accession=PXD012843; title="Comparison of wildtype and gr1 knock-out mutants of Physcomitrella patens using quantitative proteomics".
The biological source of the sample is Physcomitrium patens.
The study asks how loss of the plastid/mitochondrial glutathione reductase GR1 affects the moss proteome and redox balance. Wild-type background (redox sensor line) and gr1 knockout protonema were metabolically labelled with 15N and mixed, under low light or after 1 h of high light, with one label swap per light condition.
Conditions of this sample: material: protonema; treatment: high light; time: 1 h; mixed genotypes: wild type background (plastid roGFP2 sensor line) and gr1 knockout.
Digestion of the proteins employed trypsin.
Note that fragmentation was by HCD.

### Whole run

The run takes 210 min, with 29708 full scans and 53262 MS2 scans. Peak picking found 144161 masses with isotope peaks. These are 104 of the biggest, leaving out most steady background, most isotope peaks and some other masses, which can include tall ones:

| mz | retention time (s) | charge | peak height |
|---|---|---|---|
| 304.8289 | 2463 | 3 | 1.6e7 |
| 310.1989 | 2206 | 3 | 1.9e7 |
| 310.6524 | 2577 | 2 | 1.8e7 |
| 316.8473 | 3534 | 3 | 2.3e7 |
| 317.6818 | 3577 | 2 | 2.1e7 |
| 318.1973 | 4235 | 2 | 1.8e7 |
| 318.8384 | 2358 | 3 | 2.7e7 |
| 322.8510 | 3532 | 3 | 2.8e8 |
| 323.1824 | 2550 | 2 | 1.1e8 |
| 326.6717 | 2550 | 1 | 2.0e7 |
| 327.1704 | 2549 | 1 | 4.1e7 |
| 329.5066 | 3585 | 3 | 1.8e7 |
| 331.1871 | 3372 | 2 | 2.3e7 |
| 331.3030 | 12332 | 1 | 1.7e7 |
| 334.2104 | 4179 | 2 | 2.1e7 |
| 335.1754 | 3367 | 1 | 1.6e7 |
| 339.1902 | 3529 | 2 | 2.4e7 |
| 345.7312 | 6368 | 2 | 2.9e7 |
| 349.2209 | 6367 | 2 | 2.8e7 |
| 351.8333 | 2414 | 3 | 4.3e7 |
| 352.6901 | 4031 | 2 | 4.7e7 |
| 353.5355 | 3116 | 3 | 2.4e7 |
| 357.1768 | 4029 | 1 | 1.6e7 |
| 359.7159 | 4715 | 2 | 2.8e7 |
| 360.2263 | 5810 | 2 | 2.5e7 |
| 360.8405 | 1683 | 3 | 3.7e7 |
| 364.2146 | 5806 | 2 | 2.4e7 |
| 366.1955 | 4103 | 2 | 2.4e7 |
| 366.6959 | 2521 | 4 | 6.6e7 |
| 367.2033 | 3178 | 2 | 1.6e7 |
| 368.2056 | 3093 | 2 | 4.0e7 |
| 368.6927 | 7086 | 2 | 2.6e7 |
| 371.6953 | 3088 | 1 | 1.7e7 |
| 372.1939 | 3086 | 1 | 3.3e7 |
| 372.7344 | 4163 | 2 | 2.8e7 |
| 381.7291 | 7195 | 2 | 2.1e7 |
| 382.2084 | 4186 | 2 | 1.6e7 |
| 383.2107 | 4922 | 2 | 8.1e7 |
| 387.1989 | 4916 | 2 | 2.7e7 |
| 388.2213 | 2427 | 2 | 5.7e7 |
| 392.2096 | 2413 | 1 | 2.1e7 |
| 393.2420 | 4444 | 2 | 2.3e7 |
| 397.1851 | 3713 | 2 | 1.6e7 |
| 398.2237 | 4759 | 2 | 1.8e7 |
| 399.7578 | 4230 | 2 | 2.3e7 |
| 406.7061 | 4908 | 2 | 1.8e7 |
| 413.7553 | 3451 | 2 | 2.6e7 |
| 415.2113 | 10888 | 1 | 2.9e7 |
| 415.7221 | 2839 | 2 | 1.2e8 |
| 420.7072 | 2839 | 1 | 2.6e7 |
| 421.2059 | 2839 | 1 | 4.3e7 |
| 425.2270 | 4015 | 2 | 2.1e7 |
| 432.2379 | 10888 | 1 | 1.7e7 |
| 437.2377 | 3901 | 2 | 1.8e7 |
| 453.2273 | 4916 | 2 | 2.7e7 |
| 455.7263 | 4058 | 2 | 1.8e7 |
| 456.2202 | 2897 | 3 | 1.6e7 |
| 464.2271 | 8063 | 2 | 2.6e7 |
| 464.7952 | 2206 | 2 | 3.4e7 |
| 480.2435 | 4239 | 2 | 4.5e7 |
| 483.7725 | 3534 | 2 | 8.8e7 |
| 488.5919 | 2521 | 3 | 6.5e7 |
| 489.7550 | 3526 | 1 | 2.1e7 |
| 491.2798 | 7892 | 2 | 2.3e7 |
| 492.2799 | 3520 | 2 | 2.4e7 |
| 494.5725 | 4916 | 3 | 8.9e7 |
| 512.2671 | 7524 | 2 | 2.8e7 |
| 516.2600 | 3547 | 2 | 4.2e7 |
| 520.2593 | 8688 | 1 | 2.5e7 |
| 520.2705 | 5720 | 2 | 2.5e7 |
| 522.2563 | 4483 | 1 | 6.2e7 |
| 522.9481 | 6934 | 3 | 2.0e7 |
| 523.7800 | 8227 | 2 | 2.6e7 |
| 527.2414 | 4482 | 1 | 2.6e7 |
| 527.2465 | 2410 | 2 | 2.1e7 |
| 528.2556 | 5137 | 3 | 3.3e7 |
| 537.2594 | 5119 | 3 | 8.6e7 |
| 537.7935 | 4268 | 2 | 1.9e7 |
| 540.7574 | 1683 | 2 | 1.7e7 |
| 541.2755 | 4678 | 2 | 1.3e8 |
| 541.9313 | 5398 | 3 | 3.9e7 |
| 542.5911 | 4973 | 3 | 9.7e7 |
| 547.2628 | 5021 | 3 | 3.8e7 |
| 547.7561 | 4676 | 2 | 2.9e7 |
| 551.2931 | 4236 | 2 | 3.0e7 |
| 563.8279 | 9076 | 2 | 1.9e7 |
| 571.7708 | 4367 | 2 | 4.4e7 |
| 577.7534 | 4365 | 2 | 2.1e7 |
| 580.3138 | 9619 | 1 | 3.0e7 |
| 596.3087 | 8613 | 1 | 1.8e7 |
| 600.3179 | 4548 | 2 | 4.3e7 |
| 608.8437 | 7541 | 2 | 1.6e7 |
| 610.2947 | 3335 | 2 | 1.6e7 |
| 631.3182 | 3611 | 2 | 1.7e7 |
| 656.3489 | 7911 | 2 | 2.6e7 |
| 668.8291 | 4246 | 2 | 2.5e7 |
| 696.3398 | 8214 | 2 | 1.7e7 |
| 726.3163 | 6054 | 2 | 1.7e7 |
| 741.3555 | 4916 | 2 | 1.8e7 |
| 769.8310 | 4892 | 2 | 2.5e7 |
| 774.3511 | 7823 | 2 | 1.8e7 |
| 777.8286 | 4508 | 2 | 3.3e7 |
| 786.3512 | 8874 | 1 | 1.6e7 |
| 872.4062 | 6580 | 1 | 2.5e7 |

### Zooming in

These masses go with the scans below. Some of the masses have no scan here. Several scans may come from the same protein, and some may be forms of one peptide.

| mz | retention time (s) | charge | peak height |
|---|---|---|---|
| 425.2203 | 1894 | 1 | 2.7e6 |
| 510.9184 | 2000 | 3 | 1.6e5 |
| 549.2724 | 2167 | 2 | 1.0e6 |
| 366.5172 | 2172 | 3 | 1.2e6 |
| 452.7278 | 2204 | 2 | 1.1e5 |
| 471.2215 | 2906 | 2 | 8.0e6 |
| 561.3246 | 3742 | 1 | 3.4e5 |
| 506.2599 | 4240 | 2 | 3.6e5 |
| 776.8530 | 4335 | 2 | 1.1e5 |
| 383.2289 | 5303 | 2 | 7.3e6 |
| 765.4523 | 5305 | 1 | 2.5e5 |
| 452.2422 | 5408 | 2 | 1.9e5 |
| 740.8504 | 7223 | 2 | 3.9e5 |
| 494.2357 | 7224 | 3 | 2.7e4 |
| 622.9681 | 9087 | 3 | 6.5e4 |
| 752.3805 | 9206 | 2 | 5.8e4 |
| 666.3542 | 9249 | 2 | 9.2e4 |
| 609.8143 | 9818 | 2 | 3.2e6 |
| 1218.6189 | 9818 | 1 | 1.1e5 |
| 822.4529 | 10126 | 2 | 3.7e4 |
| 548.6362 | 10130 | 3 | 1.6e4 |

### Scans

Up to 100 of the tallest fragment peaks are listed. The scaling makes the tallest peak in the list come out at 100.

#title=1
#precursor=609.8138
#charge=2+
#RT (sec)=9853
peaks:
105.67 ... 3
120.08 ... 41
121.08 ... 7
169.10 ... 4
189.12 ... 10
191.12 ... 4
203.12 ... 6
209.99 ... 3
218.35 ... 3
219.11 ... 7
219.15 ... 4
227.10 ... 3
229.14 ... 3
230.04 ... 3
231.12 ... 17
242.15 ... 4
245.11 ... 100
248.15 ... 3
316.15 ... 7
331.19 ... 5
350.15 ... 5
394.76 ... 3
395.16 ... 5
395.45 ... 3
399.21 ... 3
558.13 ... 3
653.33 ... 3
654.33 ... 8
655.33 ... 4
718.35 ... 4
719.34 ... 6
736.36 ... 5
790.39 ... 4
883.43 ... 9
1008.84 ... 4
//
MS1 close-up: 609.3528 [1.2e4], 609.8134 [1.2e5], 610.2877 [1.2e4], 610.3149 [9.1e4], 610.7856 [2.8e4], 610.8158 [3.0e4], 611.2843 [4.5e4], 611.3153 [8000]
Identified fragments: 120.08 (imm F); 169.10 (internal-AP); 191.12 (a2); 219.11 (b2); 227.10 (y2-H2O); 242.15 (internal-LGA); 245.11 (y2); 316.15 (y3); 350.15 (b3); 719.34 (b8); 790.39 (b9)
What it could be:
  FAMLGAAGAIAPE, 99%

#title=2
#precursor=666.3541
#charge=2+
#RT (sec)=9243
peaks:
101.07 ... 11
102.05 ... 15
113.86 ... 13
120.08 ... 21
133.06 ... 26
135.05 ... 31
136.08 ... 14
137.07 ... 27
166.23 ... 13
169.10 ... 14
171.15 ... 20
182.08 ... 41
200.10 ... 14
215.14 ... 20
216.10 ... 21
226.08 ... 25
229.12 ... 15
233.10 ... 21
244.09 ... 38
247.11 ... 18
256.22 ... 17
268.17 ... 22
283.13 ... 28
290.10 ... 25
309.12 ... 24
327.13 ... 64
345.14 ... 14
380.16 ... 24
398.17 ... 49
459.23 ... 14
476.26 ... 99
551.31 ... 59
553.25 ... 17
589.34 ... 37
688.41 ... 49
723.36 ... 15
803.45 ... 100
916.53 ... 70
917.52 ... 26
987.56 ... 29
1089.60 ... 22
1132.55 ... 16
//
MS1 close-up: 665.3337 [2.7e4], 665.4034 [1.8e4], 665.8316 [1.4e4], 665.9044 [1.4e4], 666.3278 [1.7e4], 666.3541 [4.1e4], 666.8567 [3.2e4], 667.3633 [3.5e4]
Identified fragments: 102.05 (a1); 120.08 (imm F); 216.10 (a2); 226.08 (b2-H2O); 229.12 (internal-LD); 244.09 (b2); 327.13 (b3-H2O); 345.14 (b3); 398.17 (b4-H2O); 459.23 (y4-NH3); 476.26 (y4); 589.34 (y5); 688.41 (y6); 803.45 (y7); 916.53 (y8); 987.56 (y9)
What it could be:
  ENTALDVLPFGR, 99%

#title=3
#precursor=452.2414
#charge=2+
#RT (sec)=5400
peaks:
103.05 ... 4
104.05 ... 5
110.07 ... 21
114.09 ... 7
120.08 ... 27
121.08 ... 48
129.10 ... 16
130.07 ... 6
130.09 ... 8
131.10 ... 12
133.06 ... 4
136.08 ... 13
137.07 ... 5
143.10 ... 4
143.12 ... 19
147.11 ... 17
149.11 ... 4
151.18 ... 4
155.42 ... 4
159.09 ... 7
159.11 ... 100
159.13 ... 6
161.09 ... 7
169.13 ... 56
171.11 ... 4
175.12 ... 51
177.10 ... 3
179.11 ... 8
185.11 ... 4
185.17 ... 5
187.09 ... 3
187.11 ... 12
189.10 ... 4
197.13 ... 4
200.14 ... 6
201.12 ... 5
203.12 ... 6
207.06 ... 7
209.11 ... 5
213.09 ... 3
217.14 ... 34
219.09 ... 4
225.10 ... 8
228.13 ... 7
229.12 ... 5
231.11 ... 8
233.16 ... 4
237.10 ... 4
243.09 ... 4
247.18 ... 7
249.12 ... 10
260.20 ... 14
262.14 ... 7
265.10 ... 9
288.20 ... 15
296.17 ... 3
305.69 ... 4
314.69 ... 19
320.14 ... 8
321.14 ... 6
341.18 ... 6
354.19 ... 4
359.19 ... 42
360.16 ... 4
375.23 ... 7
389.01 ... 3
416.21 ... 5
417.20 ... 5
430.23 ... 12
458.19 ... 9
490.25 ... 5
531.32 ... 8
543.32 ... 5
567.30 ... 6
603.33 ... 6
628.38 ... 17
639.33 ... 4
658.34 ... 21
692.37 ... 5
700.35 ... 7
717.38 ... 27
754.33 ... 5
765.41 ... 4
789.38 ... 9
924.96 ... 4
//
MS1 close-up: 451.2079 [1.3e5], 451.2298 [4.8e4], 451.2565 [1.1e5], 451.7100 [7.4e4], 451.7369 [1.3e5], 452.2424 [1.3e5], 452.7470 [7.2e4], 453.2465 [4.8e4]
Identified fragments: 129.10 (y1-H2O); 130.09 (y1-NH3); 147.11 (y1); 159.11 (a2); 187.11 (b2); 260.20 (y2); 359.19 (y6^2+); 375.23 (y3); 458.19 (internal-NLDD); 490.25 (y4); 603.33 (y5); 700.35 (y6-NH3); 717.38 (y6)
What it could be:
  SVNLDDLK, 99%
Likely co-fragmented peptide: LMDLAPDK [z=2] - 262.14 (y2); 360.16 (b3); 430.23 (y4); 543.32 (y5); 658.34 (y6); 789.38 (y7)

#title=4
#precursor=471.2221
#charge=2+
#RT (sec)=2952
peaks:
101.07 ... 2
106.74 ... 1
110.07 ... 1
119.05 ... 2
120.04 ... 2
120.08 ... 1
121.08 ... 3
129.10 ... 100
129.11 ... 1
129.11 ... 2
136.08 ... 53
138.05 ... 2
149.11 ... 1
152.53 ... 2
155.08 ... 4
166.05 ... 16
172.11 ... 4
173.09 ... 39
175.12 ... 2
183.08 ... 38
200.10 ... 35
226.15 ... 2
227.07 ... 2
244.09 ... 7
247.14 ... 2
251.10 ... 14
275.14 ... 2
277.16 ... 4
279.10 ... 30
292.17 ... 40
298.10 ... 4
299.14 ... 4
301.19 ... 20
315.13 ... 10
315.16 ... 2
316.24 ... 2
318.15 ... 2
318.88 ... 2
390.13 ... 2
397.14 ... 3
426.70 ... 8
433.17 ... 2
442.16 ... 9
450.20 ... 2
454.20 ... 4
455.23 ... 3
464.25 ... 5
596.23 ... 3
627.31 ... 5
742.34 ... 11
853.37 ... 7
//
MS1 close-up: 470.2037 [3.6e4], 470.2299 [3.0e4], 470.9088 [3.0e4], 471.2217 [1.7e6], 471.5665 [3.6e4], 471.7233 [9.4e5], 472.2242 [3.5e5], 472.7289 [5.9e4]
Identified fragments: 101.07 (imm Q); 136.08 (imm Y); 155.08 (y2-H2O); 172.11 (a2); 173.09 (y2); 183.08 (b2-NH3); 200.10 (b2); 226.15 (internal-KP); 244.09 (internal-QD); 251.10 (internal-DY-CO); 279.10 (internal-DY); 292.17 (internal-YK); 298.10 (b3-NH3); 301.19 (y3); 315.13 (b3); 426.70 (y7-H2O^2+); 442.16 (internal-DYY); 455.23 (internal-YYK); 464.25 (y4); 627.31 (y5); 742.34 (y6); 853.37 (y7-NH3)
What it could be:
  AQDYYKPG, 99%

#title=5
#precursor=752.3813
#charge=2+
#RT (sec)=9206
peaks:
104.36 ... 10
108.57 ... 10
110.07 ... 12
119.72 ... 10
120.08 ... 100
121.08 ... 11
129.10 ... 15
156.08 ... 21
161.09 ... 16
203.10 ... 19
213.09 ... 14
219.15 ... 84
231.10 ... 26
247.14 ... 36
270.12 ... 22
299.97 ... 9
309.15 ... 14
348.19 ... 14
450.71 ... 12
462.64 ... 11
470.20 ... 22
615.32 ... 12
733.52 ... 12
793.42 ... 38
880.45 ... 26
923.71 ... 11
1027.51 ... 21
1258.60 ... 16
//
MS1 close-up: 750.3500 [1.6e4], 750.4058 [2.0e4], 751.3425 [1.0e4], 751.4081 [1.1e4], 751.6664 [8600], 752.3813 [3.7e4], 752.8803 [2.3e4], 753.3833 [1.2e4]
Identified fragments: 110.07 (imm H); 120.08 (imm F); 156.08 (y1); 203.10 (internal-TE-CO); 213.09 (internal-TE-H2O); 219.15 (a2); 231.10 (internal-TE); 247.14 (b2); 270.12 (y2); 348.19 (b3); 470.20 (y4); 793.42 (y7); 880.45 (y8); 1027.51 (y9)
What it could be:
  FVTEFSPILAENH, 99%

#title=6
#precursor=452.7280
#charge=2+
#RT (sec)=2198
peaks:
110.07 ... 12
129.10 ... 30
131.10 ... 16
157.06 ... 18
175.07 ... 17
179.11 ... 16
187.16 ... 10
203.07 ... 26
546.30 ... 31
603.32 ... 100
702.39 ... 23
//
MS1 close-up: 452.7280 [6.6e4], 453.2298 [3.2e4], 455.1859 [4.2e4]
Identified fragments: 175.07 (a2); 203.07 (b2); 546.30 (y5); 603.32 (y6); 702.39 (y7)
What it could be:
  SDVGGNISR, 90%

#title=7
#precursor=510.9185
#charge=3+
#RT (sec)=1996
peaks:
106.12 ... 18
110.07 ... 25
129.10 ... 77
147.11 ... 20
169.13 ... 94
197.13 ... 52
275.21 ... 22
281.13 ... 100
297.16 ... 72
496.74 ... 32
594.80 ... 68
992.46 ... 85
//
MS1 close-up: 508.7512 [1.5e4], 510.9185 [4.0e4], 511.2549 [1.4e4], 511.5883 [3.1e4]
Identified fragments: 129.10 (y1-H2O); 147.11 (y1); 275.21 (y2); 496.74 (y10^2+); 594.80 (y12^2+); 992.46 (y10)
What it could be:
  EGGVPVSGGGQSEDKK, 90%

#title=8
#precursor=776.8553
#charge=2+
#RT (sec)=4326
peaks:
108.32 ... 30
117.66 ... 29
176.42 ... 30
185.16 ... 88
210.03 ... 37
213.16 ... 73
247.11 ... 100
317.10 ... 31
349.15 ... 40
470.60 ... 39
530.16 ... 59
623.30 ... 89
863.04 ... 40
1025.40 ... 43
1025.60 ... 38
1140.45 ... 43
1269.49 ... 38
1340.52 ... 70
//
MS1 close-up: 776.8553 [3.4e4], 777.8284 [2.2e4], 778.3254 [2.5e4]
Identified fragments: 185.16 (a2); 213.16 (b2); 623.30 (y5); 1140.45 (y9); 1269.49 (y10); 1340.52 (y11)
What it could be:
  VLAEDC(+57.02)NQPDYTK, 90%

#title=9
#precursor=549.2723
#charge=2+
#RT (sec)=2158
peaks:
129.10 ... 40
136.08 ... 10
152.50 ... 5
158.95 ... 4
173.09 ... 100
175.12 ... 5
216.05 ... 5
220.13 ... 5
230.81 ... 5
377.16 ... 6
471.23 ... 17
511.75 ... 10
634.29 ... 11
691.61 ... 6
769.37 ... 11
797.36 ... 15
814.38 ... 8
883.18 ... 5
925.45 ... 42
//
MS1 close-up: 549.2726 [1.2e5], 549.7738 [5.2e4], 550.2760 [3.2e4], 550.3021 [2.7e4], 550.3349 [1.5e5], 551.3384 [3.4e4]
Identified fragments: 136.08 (imm Y); 173.09 (y2); 471.23 (b4); 511.75 (b8^2+); 634.29 (b5); 769.37 (a6); 797.36 (b6); 925.45 (b7)
What it could be:
  RAQDYYKPG, 99%

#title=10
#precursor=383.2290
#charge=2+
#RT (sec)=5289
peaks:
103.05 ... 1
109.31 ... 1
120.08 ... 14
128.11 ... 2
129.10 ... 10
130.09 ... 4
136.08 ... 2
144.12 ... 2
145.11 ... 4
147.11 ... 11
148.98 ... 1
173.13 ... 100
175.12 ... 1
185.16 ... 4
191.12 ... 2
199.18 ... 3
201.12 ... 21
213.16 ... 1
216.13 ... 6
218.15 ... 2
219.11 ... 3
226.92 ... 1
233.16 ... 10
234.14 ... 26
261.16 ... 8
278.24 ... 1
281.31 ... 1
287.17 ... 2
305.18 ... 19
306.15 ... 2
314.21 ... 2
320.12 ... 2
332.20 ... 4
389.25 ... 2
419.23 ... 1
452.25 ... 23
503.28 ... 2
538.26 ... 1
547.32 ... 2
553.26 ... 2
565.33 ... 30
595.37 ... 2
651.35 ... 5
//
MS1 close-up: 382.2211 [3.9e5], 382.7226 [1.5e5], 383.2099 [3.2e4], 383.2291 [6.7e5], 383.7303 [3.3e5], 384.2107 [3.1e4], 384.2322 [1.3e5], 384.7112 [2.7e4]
Identified fragments: 120.08 (imm F); 129.10 (y1-H2O); 130.09 (y1-NH3); 147.11 (y1); 173.13 (a2); 191.12 (internal-FA-CO); 201.12 (b2); 216.13 (y2-H2O); 219.11 (internal-FA); 233.16 (internal-IF-CO); 234.14 (y2); 261.16 (internal-IF); 287.17 (y3-H2O); 305.18 (y3); 306.15 (internal-FAS); 314.21 (b3); 332.20 (internal-IFA); 419.23 (internal-IFAS); 452.25 (y4); 547.32 (y5-H2O); 565.33 (y5)
What it could be:
  SLIFASK, 99%

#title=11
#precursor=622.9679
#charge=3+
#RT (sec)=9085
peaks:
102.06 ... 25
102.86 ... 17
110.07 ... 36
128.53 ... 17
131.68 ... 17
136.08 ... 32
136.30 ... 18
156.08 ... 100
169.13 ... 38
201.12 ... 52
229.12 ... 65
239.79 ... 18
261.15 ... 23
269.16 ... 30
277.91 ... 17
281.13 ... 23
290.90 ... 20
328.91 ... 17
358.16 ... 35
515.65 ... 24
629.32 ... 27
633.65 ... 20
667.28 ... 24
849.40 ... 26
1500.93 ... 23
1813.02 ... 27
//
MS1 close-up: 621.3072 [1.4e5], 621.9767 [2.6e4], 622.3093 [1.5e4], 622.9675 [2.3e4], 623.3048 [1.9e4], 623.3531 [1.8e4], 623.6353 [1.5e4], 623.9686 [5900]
Identified fragments: 102.06 (imm E); 110.07 (imm H); 156.08 (y1); 201.12 (a2); 229.12 (b2); 269.16 (y2); 629.32 (y6); 667.28 (b5); 849.40 (b7-H2O)
What it could be:
  IDWDHLSLEETSATLH, 90%

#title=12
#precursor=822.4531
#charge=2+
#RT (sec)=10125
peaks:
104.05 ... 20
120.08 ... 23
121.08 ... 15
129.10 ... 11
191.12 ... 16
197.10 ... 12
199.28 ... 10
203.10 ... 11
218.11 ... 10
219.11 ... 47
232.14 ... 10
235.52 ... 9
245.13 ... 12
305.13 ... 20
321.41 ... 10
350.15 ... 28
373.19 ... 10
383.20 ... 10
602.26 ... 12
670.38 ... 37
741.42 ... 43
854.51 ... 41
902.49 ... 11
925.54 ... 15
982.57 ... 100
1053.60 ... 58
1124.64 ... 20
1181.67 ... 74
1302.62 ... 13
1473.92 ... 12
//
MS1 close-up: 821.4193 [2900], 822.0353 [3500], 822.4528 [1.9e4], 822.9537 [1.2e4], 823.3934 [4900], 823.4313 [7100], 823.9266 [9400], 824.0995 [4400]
Relative to scan 1, the neutral mass is about 425.28 Da heavier. Recurring here: scan 1's b2 and b3. Moved by the same mass: scan 1's y2 to 670.38 (y6 here), y3 to 741.42 (y7 here).
Identified fragments: 104.05 (imm M); 120.08 (imm F); 191.12 (a2); 219.11 (b2); 232.14 (y2); 350.15 (b3); 373.19 (internal-AMLG); 670.38 (y6); 741.42 (y7); 854.51 (y8); 925.54 (y9); 982.57 (y10); 1053.60 (y11); 1124.64 (y12); 1181.67 (y13)
What it could be:
  FAMLGAAGAIAPEVLGR, 99%

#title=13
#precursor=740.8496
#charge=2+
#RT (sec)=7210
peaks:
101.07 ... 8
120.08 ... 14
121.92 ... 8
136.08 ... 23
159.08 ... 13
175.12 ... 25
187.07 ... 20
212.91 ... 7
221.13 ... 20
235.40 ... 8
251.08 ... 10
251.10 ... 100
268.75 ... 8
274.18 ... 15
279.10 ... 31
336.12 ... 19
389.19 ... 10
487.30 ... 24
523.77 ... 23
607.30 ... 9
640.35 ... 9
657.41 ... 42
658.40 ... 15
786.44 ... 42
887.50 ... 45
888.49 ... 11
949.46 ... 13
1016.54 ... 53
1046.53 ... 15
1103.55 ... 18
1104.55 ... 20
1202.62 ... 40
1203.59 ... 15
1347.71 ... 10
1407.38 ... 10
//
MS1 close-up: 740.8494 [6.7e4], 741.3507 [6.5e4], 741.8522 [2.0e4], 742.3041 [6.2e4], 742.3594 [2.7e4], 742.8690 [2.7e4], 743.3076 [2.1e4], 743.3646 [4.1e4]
Identified fragments: 136.08 (imm Y); 159.08 (internal-GE-CO); 175.12 (y1); 187.07 (internal-GE); 251.10 (a2); 274.18 (y2); 279.10 (b2); 336.12 (b3); 487.30 (y4); 657.41 (y6); 786.44 (y7); 887.50 (y8); 1016.54 (y9); 1202.62 (y11)
What it could be:
  DYGEETEGLNVVR, 99%

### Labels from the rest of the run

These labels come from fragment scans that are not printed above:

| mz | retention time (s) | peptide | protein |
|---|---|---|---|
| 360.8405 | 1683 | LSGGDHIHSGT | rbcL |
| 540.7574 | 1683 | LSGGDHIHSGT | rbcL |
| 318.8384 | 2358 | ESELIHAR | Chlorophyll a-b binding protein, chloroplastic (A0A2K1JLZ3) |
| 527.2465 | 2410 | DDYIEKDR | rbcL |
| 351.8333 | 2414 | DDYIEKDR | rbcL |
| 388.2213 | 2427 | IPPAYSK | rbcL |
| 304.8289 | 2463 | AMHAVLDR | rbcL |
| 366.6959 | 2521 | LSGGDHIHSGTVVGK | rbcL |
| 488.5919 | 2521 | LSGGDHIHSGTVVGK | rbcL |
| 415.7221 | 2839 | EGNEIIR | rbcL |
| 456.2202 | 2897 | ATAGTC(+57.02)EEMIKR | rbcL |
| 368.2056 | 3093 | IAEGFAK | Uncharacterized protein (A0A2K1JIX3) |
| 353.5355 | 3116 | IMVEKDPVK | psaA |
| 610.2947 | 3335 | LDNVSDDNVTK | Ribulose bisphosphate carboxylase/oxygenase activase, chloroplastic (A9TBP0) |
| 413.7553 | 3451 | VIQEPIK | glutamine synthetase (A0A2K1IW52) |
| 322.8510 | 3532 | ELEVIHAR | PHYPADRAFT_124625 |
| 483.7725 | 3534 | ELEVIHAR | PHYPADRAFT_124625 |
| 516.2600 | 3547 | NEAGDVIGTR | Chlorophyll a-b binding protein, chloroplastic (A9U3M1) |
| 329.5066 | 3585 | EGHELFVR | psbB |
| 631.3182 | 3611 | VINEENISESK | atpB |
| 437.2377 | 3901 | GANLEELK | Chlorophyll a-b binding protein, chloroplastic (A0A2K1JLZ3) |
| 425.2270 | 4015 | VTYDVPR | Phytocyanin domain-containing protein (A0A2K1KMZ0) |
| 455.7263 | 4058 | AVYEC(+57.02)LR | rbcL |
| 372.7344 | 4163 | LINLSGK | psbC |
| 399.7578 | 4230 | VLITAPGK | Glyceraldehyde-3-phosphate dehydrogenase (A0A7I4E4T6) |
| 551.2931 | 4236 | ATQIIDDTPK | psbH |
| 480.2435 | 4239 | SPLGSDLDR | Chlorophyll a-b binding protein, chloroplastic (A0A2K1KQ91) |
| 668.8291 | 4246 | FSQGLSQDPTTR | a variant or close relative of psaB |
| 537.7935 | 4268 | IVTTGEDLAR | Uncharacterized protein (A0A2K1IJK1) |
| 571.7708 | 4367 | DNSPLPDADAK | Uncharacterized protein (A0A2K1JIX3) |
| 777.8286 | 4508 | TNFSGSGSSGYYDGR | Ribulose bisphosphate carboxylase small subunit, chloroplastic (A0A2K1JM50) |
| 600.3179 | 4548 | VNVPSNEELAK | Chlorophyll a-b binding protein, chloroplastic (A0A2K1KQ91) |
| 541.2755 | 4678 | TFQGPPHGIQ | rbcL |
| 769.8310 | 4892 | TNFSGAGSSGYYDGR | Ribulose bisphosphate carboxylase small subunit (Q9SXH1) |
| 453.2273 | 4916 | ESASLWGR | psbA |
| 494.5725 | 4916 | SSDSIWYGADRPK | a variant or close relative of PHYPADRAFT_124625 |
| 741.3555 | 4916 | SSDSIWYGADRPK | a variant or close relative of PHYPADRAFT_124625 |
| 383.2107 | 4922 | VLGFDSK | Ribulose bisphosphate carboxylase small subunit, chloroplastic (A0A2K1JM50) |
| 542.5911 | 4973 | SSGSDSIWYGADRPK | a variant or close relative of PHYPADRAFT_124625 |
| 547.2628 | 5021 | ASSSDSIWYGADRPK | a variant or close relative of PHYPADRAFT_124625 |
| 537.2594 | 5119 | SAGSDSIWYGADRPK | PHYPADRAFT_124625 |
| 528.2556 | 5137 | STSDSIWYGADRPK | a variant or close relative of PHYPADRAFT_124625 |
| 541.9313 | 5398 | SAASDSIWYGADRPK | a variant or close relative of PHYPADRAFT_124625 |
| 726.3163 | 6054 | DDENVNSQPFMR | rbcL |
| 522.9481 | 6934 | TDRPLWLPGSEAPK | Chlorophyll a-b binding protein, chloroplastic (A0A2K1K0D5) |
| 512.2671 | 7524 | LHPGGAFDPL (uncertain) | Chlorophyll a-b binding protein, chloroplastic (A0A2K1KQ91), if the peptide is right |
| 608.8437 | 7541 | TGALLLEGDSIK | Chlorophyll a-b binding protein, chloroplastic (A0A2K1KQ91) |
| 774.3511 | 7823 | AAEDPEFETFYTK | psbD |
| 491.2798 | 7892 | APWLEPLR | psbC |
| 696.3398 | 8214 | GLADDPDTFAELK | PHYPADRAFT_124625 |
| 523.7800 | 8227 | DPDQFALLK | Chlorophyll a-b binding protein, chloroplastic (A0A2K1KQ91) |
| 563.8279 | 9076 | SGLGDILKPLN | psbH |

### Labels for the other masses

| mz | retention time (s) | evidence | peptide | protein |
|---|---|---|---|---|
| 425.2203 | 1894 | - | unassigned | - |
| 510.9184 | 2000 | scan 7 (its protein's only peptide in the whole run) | EGGVPVSGGGQSEDKK | protein-serine/threonine phosphatase (A9RMR0) (rests on one peptide) |
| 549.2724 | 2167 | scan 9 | RAQDYYKPG | Chlorophyll a-b binding protein, chloroplastic (A0A2K1IB10) |
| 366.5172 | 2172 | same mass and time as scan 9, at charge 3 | RAQDYYKPG | Chlorophyll a-b binding protein, chloroplastic (A0A2K1IB10) |
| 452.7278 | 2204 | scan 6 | SDVGGNISR | Glycolipid transfer protein domain-containing protein (A9SNR1) |
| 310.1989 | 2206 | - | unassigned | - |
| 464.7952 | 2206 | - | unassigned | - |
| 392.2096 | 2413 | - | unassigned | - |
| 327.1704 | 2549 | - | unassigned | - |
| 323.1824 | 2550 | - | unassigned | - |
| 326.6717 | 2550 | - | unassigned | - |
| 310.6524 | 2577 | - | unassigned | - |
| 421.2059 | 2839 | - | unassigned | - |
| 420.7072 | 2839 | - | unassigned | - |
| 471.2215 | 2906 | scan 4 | AQDYYKPG | Chlorophyll a-b binding protein, chloroplastic (A0A2K1IB10) |
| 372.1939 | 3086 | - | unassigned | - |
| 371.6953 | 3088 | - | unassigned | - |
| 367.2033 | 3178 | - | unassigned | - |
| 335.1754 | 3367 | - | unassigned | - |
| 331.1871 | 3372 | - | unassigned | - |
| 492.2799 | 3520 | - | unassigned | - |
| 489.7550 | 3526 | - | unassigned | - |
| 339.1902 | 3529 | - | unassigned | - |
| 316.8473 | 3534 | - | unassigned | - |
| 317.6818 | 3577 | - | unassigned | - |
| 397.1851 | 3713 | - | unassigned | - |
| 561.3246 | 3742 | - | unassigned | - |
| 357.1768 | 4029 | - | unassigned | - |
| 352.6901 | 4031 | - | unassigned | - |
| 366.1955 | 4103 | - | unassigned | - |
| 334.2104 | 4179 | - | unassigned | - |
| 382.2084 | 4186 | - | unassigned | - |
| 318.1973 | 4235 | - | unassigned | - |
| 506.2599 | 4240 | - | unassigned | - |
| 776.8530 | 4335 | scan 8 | VLAEDC(+57.02)NQPDYTK | 40S ribosomal protein S12 (A0A2K1J2L2) |
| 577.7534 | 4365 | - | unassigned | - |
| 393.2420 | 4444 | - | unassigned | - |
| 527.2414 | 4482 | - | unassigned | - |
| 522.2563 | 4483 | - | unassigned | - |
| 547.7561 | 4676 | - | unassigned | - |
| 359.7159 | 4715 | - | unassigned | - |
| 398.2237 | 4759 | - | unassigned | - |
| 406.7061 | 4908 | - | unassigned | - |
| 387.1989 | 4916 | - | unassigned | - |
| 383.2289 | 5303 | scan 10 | SLIFASK | Chlorophyll a-b binding protein, chloroplastic (A0A2K1IB10) |
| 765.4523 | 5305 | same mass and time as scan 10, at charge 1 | SLIFASK | Chlorophyll a-b binding protein, chloroplastic (A0A2K1IB10) |
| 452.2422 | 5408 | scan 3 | SVNLDDLK | Glycolipid transfer protein domain-containing protein (A9SNR1) |
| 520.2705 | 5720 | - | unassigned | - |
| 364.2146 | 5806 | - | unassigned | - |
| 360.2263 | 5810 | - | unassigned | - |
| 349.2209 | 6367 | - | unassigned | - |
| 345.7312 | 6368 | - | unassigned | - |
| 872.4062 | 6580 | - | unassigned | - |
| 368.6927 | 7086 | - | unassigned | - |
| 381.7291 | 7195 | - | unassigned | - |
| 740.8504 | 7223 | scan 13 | DYGEETEGLNVVR | 40S ribosomal protein S12 (A0A2K1J2L2) |
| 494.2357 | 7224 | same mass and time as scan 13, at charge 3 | DYGEETEGLNVVR | 40S ribosomal protein S12 (A0A2K1J2L2) |
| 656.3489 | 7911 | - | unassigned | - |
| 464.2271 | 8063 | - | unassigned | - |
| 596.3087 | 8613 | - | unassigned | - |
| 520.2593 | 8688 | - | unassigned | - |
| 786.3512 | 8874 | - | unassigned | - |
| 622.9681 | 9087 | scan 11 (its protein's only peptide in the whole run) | IDWDHLSLEETSATLH | Water stress and hypersensitive response domain-containing protein (A9T7E0) (rests on one peptide) |
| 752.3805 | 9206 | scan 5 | FVTEFSPILAENH | Glycolipid transfer protein domain-containing protein (A9SNR1) |
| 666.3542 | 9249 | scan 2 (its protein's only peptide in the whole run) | ENTALDVLPFGR | NAD(P)-binding domain-containing protein (A0A2K1L8C3) (rests on one peptide) |
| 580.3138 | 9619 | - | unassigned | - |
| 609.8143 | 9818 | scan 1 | FAMLGAAGAIAPE | Chlorophyll a-b binding protein, chloroplastic (A0A2K1IB10) |
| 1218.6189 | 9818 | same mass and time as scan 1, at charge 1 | FAMLGAAGAIAPE | Chlorophyll a-b binding protein, chloroplastic (A0A2K1IB10) |
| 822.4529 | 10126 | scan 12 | FAMLGAAGAIAPEVLGR | Chlorophyll a-b binding protein, chloroplastic (A0A2K1IB10) |
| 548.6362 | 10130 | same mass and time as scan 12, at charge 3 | FAMLGAAGAIAPEVLGR | Chlorophyll a-b binding protein, chloroplastic (A0A2K1IB10) |
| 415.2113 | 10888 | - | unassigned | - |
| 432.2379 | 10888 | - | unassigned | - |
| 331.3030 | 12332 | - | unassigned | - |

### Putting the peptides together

- Scans 1, 4, 9, 10 and 12: 5 peptides of Chlorophyll a-b binding protein, chloroplastic (LOC112278439, A0A2K1IB10). These scans cover residues 104-110, 156-172 and 220-228 of its 323 residues.
- Scans 3, 5 and 6: 3 peptides of Glycolipid transfer protein domain-containing protein (LOC112294806, A9SNR1). These scans cover residues 54-62, 178-190 and 195-202 of its 204 residues.
- Scans 8 and 13: 2 peptides of 40S ribosomal protein S12 (LOC112294061, A0A2K1J2L2). These scans cover residues 66-78 and 128-140 of its 146 residues.